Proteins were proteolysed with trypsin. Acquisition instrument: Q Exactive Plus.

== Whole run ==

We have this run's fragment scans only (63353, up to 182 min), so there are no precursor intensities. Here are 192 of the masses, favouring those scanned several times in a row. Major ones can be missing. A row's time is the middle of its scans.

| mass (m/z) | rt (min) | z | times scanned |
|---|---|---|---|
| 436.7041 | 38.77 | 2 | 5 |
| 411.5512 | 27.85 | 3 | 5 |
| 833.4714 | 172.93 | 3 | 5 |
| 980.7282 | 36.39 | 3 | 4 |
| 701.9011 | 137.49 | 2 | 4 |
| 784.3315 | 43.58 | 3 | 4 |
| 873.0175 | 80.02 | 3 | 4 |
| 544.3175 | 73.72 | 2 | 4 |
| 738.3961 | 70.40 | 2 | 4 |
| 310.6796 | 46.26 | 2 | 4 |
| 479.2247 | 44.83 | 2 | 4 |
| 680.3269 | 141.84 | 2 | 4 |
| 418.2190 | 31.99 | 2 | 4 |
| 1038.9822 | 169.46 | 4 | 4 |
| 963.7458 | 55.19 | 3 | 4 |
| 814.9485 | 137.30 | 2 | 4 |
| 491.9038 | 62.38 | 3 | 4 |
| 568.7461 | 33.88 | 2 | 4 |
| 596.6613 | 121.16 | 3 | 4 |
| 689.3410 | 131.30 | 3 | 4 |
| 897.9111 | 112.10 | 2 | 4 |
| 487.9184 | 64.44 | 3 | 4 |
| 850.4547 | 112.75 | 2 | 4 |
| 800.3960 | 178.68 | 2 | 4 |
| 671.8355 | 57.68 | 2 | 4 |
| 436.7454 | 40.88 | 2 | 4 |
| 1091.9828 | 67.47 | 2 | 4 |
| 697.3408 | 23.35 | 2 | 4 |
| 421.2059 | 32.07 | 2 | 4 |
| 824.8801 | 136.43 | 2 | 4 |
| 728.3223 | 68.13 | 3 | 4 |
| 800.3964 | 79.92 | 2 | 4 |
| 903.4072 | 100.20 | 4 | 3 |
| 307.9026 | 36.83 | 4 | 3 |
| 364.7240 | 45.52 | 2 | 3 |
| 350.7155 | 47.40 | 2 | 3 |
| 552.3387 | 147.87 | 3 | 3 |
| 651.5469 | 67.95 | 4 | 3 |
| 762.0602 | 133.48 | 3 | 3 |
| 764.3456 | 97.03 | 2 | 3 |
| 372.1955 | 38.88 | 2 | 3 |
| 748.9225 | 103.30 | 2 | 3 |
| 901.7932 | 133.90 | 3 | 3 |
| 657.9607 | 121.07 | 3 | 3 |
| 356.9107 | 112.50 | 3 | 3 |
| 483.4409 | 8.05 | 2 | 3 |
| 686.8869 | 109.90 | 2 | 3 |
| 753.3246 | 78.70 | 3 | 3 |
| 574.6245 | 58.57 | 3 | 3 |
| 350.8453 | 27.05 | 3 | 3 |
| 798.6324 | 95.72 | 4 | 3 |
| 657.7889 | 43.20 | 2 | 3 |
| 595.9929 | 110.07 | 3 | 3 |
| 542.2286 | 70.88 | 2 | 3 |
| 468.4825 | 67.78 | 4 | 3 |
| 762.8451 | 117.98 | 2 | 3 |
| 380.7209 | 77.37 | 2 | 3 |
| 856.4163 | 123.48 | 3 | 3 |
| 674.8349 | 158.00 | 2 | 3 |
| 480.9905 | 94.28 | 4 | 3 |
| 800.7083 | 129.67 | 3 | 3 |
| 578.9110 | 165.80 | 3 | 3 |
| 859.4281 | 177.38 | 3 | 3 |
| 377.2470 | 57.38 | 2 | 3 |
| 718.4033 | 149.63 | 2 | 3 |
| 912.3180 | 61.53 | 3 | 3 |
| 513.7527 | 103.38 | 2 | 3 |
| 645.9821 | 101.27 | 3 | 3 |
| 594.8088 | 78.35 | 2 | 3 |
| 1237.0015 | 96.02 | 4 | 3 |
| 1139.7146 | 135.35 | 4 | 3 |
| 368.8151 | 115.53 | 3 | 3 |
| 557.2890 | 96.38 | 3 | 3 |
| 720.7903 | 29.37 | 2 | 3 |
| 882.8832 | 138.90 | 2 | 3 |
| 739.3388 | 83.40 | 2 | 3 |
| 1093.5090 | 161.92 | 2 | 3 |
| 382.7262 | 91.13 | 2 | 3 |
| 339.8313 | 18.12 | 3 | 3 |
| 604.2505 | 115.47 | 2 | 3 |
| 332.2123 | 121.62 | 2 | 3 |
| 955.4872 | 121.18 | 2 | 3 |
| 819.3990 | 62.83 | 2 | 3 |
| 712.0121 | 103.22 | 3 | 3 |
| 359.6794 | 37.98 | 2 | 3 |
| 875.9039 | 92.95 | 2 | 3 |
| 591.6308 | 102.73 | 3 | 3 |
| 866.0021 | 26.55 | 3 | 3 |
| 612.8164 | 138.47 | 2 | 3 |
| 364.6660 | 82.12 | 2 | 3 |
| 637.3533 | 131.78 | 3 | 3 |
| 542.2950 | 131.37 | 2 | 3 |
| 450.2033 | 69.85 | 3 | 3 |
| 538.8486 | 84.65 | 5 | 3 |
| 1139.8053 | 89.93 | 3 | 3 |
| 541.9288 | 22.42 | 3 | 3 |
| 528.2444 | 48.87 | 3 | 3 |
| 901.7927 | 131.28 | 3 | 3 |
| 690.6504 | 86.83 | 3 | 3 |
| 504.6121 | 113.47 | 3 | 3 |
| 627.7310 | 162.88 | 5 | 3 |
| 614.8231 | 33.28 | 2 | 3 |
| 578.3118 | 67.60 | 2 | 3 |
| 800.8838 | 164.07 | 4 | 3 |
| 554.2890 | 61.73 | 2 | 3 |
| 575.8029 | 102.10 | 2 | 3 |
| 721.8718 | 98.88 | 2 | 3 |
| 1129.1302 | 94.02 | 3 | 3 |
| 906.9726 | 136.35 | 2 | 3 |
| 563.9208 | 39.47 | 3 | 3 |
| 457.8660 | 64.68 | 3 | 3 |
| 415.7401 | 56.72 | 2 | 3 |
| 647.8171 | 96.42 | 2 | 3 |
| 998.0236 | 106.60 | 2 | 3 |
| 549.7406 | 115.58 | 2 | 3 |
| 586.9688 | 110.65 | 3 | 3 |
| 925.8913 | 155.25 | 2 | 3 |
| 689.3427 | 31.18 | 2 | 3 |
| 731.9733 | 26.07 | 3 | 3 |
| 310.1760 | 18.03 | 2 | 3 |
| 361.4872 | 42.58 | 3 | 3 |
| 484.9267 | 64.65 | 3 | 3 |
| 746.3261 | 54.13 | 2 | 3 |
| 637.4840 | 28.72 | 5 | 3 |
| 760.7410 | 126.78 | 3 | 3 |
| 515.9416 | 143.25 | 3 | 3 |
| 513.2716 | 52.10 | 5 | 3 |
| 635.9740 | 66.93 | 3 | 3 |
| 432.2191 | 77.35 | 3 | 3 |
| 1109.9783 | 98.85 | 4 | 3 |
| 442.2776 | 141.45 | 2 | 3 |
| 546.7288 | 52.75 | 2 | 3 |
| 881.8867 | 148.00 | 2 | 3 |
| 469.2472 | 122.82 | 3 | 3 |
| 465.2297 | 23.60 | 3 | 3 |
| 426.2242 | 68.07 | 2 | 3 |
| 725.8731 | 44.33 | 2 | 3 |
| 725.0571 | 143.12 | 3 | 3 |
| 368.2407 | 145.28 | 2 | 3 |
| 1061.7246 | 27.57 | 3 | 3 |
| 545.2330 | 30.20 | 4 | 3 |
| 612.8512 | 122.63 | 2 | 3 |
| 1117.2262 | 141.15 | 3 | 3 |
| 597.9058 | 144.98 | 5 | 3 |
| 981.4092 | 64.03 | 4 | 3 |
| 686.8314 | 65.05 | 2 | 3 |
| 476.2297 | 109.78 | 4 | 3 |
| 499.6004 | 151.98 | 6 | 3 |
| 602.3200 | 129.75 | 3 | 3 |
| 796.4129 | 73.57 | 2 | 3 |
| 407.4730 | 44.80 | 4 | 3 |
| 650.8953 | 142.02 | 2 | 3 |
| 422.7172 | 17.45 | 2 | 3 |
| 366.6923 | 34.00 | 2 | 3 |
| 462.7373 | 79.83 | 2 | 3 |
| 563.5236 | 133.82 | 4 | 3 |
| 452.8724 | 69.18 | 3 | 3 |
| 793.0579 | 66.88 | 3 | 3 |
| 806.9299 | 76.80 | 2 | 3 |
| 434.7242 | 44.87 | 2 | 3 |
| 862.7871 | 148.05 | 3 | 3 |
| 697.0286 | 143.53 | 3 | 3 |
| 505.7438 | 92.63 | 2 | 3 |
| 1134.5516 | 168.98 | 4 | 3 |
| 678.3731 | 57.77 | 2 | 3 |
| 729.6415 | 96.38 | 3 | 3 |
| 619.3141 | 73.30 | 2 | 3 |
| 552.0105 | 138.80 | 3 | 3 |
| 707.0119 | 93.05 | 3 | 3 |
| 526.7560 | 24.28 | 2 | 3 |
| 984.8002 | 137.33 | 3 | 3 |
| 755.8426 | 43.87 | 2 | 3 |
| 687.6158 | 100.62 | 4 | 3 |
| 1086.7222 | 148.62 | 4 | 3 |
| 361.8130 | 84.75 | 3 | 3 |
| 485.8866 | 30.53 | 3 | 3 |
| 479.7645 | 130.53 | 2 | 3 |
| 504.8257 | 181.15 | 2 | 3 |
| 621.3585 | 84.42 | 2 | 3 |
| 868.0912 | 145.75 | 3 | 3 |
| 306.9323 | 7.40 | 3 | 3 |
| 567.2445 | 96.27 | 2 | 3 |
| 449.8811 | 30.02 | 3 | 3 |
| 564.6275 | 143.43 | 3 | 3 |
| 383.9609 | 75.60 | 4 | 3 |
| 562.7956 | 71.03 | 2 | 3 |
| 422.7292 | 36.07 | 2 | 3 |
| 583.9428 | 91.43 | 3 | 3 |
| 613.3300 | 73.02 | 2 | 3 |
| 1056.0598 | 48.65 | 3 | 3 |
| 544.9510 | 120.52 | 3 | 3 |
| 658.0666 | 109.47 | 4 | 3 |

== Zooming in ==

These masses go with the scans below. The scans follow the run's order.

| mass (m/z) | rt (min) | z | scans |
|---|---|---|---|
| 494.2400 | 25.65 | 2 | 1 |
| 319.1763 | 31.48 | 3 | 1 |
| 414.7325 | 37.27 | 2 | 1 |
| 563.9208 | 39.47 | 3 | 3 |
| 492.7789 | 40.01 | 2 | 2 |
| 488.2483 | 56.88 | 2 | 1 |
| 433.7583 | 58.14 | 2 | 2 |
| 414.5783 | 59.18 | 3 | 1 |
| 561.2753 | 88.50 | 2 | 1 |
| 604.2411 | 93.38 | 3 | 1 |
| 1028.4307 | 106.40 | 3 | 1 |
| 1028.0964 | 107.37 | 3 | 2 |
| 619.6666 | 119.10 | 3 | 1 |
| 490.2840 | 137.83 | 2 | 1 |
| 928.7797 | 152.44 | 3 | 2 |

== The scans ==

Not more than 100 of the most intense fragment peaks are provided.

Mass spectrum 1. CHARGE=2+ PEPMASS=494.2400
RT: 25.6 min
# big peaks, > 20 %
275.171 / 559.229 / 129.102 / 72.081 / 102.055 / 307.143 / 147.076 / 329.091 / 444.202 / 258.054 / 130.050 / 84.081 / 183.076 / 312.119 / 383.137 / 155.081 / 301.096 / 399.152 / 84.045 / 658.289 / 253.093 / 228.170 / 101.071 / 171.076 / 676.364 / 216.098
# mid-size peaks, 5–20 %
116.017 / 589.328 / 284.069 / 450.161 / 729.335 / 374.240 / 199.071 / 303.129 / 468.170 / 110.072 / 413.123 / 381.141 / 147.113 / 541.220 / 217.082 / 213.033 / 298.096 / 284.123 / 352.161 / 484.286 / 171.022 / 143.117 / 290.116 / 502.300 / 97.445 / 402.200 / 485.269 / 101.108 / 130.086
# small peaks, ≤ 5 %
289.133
Assignment: (-17.03)-QAESSQVKQ
Confidence: 99%
Ion assignments: 72.081 V immonium, 84.045 a1, 84.081 K-17 immonium, 101.071 Q immonium, 101.108 K immonium, 102.055 E immonium, 130.050 y1-17, 147.076 y1, 155.081 a2, 183.076 b2, 275.171 y2, 284.123 a3, 303.129 int. SSQ, 312.119 b3, 374.240 y3, 381.141 b4-18, 399.152 b4, 402.200 int. SSQV, 468.170 b5-18, 484.286 y4-18, 485.269 y4-17, 502.300 y4, 589.328 y5, 676.364 y6

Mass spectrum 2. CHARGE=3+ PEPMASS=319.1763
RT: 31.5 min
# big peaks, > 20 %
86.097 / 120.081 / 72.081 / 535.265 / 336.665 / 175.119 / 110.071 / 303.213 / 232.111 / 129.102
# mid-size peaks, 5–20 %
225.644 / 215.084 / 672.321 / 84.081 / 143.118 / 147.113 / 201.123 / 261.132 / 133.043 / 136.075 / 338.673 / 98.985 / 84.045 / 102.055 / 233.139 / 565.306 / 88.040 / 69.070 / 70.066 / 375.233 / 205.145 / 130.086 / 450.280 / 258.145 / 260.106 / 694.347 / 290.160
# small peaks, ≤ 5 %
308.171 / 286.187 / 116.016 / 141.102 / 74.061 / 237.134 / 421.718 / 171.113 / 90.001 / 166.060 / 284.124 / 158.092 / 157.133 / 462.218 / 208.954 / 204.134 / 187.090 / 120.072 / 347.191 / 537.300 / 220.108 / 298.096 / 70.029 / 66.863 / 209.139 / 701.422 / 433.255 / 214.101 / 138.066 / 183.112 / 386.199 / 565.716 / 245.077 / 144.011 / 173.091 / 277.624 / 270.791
Assignment: IAVHC(+57.02)TVR
Confidence: 99%
Ion assignments: 72.081 V immonium, 74.061 T immonium, 86.097 L/I immonium, 110.071 H immonium, 133.043 C(cam) immonium, 143.118 int. AV-28, 157.133 a2, 158.092 y1-17, 171.113 int. AV, 175.119 y1, 183.112 int. TV-18, 201.123 int. TV, 209.139 int. VH-28, 237.134 int. VH, 298.096 int. HC(+57.02), 308.171 int. AVH, 336.665 y5^2, 375.233 y3, 386.199 y6^2, 421.718 y7^2, 535.265 y4, 672.321 y5

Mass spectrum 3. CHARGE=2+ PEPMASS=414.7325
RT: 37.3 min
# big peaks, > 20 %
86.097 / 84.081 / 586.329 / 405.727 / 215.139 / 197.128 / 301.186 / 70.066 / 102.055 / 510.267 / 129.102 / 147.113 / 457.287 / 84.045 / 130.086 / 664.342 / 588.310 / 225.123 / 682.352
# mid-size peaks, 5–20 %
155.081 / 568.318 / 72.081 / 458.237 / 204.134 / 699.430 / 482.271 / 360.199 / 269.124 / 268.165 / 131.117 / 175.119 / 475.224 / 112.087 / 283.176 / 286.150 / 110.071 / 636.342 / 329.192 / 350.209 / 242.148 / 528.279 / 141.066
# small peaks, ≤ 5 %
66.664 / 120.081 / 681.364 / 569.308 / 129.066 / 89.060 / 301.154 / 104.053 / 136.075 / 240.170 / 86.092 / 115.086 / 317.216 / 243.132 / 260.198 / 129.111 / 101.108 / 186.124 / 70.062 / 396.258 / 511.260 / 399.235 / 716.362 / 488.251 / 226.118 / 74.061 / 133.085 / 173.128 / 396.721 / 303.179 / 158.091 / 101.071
Assignment: ELERPGK
Confidence: 99%
Ion assignments: 70.066 P immonium, 84.045 E-18 immonium, 84.081 K-17 immonium, 86.097 L/I immonium, 101.108 K immonium, 102.055 a1, 112.087 R-17 immonium, 129.102 y1-18, 130.086 y1-17, 147.113 y1, 155.081 int. PG, 186.124 y2-18, 204.134 y2, 215.139 a2, 225.123 b2-18, 243.132 b2, 283.176 y3-18, 286.150 int. ER, 301.186 y3, 350.209 y6^2, 399.235 int. LER, 405.727 precursor-18^2, 457.287 y4, 510.267 b4-18, 528.279 b4, 568.318 y5-18, 569.308 y5-17, 586.329 y5, 664.342 b6-18, 682.352 b6

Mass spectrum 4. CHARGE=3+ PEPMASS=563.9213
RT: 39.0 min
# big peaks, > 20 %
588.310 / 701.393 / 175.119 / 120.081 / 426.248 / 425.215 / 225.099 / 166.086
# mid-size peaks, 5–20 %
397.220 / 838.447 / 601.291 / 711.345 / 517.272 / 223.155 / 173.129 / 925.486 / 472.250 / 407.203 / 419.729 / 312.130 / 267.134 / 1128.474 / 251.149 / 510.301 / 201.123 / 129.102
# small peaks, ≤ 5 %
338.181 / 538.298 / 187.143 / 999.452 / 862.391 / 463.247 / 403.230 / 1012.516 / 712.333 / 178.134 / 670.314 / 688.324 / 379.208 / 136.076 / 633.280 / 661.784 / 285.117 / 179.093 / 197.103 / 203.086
Assignment: RDSIESSSHEHGTTF
Confidence: 99%
Ion assignments: 120.081 F immonium, 166.086 y1, 267.134 y2, 472.250 b4, 601.291 b5, 633.280 b11^2, 661.784 b12^2, 670.314 b6-18, 688.324 b6, 862.391 b8, 999.452 b9, 1128.474 b10

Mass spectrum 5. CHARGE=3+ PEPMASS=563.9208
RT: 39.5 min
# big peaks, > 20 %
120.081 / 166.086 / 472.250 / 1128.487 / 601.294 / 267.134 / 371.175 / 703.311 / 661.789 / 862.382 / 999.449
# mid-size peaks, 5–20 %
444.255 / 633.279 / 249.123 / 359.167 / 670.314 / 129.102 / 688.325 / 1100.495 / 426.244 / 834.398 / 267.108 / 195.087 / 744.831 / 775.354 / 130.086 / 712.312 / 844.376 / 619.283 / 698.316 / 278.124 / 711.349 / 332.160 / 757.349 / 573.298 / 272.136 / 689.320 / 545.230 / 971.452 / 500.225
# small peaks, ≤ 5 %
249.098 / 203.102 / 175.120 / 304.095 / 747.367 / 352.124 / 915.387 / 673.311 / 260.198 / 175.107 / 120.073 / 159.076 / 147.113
The same precursor as scan 4. Recurring here: that scan's b6, b8, b9, b10, b11^2, b12^2, y1 and y2.
Assignment: RDSIESSSHEHGTTF
Confidence: 99%
Ion assignments: 120.081 F immonium, 159.076 int. GT, 166.086 y1, 175.107 int. TT-28, 195.087 int. HG, 203.102 int. TT, 249.098 int. HE-18, 249.123 y2-18, 267.108 int. HE, 267.134 y2, 272.136 b2, 359.167 b3, 444.255 a4, 472.250 b4, 500.225 b9^2, 545.230 y10^2, 573.298 a5, 601.294 b5, 633.279 b11^2, 661.789 b12^2, 670.314 b6-18, 688.325 b6, 703.311 b13-18^2, 712.312 b13^2, 747.367 a7, 757.349 b7-18, 775.354 b7, 834.398 a8, 844.376 b8-18, 862.382 b8, 915.387 y8, 971.452 a9, 999.449 b9, 1100.495 a10, 1128.487 b10

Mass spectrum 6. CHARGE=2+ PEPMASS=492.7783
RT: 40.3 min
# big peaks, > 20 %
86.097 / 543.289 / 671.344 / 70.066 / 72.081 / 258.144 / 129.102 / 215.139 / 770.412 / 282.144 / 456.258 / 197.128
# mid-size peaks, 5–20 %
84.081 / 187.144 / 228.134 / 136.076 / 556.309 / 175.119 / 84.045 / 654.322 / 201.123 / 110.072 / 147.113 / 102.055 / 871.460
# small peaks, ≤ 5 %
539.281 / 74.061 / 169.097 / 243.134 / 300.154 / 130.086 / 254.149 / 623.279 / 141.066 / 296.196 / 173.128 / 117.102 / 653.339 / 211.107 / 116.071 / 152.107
Assignment: LTVQSPPSR
Confidence: 99%
Ion assignments: 70.066 P immonium, 72.081 V immonium, 74.061 T immonium, 84.045 Q-17 immonium, 86.097 L/I immonium, 173.128 int. TV-28, 175.119 y1, 187.144 a2, 197.128 b2-18, 201.123 int. TV, 215.139 b2, 228.134 int. VQ, 282.144 int. SPP, 296.196 b3-18, 456.258 y4, 543.289 y5, 653.339 y6-18, 654.322 y6-17, 671.344 y6, 770.412 y7, 871.460 y8

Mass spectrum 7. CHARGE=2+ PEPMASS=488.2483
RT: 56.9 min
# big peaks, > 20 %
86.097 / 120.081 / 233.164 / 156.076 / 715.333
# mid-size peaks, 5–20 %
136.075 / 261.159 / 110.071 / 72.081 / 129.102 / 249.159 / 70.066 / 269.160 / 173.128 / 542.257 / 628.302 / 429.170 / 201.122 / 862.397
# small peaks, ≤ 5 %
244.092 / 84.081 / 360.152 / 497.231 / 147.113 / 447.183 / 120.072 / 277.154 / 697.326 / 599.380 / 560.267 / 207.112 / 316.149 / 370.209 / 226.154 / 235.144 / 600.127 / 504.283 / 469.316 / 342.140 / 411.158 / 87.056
Assignment: LFSGSNTLH
Confidence: 99%
Ion assignments: 86.097 L/I immonium, 87.056 N immonium, 110.071 H immonium, 120.081 F immonium, 156.076 y1, 233.164 a2, 261.159 b2, 269.160 y2, 360.152 int. GSNT, 370.209 y3, 628.302 y6, 697.326 y7-18, 715.333 y7, 862.397 y8

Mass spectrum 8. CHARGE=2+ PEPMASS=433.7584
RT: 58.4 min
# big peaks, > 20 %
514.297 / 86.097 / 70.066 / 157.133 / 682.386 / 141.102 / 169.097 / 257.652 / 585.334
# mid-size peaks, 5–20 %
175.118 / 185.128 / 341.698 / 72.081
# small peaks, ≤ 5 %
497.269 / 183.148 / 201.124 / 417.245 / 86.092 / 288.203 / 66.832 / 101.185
Assignment: ALPAPIER
Confidence: 85%
Ion assignments: 70.066 P immonium, 86.097 L/I immonium, 141.102 int. PA-28, 157.133 a2, 169.097 int. PA, 175.118 y1, 185.128 b2, 257.652 y4^2, 341.698 y6^2, 417.245 y3, 497.269 y4-17, 514.297 y4, 585.334 y5, 682.386 y6

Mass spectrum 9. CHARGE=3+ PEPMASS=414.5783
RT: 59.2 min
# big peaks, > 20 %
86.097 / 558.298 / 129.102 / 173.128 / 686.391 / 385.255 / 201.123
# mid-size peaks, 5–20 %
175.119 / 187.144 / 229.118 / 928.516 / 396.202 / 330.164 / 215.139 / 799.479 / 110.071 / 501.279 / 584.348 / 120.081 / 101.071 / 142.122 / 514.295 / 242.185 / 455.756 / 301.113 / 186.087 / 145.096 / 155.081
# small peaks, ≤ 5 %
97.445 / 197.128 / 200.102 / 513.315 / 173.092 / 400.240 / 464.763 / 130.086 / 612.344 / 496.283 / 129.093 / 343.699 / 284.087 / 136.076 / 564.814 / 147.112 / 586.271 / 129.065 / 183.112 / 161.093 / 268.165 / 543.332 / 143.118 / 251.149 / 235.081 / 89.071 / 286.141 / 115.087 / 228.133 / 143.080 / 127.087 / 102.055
Assignment: ITVEIKGPTQR
Confidence: 99%
Ion assignments: 86.097 L/I immonium, 101.071 Q immonium, 102.055 E immonium, 127.087 int. GP-28, 155.081 int. GP, 173.128 int. TV-28, 175.119 y1, 183.112 int. TV-18, 187.144 a2, 197.128 b2-18, 201.123 int. TV, 215.139 b2, 229.118 int. VE, 242.185 int. IK, 330.164 int. TVE, 343.699 y6^2, 400.240 y7^2, 455.756 y8-18^2, 464.763 y8^2, 501.279 y4, 514.295 y9^2, 558.298 y5, 564.814 y10^2, 686.391 y6, 799.479 y7, 928.516 y8

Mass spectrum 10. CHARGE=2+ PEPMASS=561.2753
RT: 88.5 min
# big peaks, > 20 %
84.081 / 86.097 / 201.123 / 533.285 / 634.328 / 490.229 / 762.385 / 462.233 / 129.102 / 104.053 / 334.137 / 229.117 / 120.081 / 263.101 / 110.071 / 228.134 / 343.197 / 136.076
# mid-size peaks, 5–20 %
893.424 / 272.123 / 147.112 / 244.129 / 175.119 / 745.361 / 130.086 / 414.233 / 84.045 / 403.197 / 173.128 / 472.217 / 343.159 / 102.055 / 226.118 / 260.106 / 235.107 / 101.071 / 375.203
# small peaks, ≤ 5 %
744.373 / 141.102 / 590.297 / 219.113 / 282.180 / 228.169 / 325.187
Assignment: DLMQTPNFR
Confidence: 90%
Ion assignments: 84.045 Q-17 immonium, 86.097 L/I immonium, 101.071 Q immonium, 104.053 M immonium, 120.081 F immonium, 175.119 y1, 201.123 a2, 229.117 b2, 260.106 int. MQ, 533.285 y4, 634.328 y5, 744.373 y6-18, 745.361 y6-17, 762.385 y6, 893.424 y7

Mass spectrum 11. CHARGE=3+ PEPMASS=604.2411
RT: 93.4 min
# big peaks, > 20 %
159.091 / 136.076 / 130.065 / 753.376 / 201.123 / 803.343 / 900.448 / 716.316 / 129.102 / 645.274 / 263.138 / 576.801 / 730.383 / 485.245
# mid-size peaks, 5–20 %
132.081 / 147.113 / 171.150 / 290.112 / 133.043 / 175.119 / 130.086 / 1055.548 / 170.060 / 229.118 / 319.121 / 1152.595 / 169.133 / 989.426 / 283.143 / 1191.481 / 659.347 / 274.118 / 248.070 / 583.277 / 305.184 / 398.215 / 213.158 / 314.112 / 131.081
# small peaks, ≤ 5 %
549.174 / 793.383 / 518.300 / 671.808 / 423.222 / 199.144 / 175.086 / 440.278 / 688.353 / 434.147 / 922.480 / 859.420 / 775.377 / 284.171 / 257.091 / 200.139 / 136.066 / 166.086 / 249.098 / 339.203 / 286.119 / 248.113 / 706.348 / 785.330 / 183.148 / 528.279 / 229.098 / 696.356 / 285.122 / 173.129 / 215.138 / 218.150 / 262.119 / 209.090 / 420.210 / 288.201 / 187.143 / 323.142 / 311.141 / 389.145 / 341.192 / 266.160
Assignment: WSC(+57.02)WSDWSAC(+57.02)SGGHK
Confidence: 99%
Ion assignments: 129.102 y1-18, 130.086 y1-17, 133.043 C(cam) immonium, 147.113 y1, 159.091 W immonium, 266.160 y2-18, 274.118 b2, 284.171 y2, 323.142 y6^2, 341.192 y3, 389.145 int. WSD, 398.215 y4, 434.147 b3, 485.245 y5, 549.174 int. C(+57.02)WSD, 645.274 y6, 716.316 y7, 785.330 y8-18, 803.343 y8, 989.426 y9, 1191.481 y11

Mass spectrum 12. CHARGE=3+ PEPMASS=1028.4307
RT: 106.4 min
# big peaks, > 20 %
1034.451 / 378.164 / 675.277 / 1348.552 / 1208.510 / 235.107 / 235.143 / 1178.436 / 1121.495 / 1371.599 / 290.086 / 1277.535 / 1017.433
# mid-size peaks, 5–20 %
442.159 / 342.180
Assignment: VYDYYETDEVAYAEYSSPC(+57.02)SSDKQNV with an M+1 precursor
Confidence: 90%
Ion assignments: 235.107 int. AY, 235.143 a2, 378.164 b3, 442.159 int. YDY, 675.277 int. PC(+57.02)SSDK, 1017.433 y18^2, 1034.451 y9, 1121.495 y10, 1178.436 b9, 1208.510 y11, 1277.535 b10, 1348.552 b11, 1371.599 y12

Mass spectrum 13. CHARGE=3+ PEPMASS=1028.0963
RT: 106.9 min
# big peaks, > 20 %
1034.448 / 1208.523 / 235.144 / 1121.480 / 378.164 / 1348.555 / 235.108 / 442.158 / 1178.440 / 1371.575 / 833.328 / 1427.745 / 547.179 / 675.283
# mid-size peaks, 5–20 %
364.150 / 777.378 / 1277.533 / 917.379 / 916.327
Assignment: VYDYYETDEVAYAEYSSPC(+57.02)SSDKQNV
Confidence: 90%
Ion assignments: 235.108 int. AY, 235.144 a2, 364.150 int. YAE, 378.164 b3, 442.158 int. YDY, 547.179 int. PC(+57.02)SSD, 777.378 y7, 833.328 b6, 1034.448 y9, 1121.480 y10, 1178.440 b9, 1208.523 y11, 1277.533 b10, 1348.555 b11, 1371.575 y12

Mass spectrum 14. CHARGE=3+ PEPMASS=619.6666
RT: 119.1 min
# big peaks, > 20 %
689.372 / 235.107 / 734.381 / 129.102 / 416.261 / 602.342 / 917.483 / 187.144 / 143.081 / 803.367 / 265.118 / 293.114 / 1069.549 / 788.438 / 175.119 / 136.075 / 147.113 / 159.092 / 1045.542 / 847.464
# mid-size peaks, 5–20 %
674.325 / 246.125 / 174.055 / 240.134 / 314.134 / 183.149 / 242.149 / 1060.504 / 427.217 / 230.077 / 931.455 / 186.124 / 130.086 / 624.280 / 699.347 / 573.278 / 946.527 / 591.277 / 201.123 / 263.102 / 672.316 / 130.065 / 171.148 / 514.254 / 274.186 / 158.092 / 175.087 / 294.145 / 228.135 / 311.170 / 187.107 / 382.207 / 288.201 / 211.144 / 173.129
Assignment: GKPTDLSIQEVSWGLAR
Confidence: 99%
Ion assignments: 158.092 y1-17, 159.092 W immonium, 175.119 y1, 186.124 b2, 242.149 int. GLA, 314.134 int. PTD, 416.261 y4, 427.217 int. PTDL, 514.254 int. PTDLS, 602.342 y5, 689.372 y6, 788.438 y7, 917.483 y8, 1045.542 y9, 1069.549 b10

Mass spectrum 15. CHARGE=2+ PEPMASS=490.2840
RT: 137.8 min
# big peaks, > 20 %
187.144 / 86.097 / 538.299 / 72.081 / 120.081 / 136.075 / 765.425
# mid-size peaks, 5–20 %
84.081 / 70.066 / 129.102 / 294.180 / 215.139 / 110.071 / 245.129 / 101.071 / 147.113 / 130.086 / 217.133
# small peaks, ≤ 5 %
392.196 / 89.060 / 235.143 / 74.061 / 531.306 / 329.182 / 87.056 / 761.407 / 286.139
Assignment: TINLPFFK
Confidence: 98%
Ion assignments: 70.066 P immonium, 74.061 a1, 84.081 K-17 immonium, 86.097 L/I immonium, 87.056 N immonium, 120.081 F immonium, 129.102 y1-18, 130.086 y1-17, 147.113 y1, 187.144 a2, 215.139 b2, 217.133 int. PF-28, 245.129 int. PF, 294.180 y2, 329.182 b3, 392.196 int. PFF, 538.299 y4, 765.425 y6

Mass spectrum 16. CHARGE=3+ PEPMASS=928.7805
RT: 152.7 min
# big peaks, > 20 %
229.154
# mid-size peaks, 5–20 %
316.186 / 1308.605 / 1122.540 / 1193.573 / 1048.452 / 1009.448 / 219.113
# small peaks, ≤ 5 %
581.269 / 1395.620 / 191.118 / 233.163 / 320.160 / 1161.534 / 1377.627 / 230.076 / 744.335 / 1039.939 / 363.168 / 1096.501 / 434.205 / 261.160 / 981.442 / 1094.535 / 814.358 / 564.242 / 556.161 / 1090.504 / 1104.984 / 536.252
Assignment: FATNFYQHLADSKNDNDNIFLSPL
Confidence: 99%
Ion assignments: 191.118 a2, 219.113 b2, 229.154 y2, 230.076 int. ND, 233.163 int. IF-28, 261.160 int. IF, 316.186 y3, 320.160 b3, 363.168 int. TNF, 434.205 b4, 564.242 b5-17, 581.269 b5, 744.335 b6, 1009.448 b8, 1039.939 b18-17^2, 1048.452 b18^2, 1094.535 a9, 1096.501 b19-17^2, 1104.984 b19^2, 1122.540 b9, 1193.573 b10, 1308.605 b11, 1377.627 b12-18, 1395.620 b12

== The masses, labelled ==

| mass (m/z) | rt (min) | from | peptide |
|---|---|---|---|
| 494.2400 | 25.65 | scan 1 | (-17.03)-QAESSQVKQ |
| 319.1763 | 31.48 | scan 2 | IAVHC(+57.02)TVR |
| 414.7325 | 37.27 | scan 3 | ELERPGK |
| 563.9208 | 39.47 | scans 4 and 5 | RDSIESSSHEHGTTF |
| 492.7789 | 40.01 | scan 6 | LTVQSPPSR |
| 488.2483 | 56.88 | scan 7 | LFSGSNTLH |
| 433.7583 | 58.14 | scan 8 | ALPAPIER |
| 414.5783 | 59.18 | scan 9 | ITVEIKGPTQR |
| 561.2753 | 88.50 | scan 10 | DLMQTPNFR |
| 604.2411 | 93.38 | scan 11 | WSC(+57.02)WSDWSAC(+57.02)SGGHK |
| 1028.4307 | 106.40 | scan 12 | VYDYYETDEVAYAEYSSPC(+57.02)SSDKQNV with an M+1 precursor |
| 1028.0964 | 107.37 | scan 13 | VYDYYETDEVAYAEYSSPC(+57.02)SSDKQNV |
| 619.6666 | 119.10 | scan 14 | GKPTDLSIQEVSWGLAR |
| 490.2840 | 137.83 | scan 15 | TINLPFFK |
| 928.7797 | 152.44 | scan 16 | FATNFYQHLADSKNDNDNIFLSPL |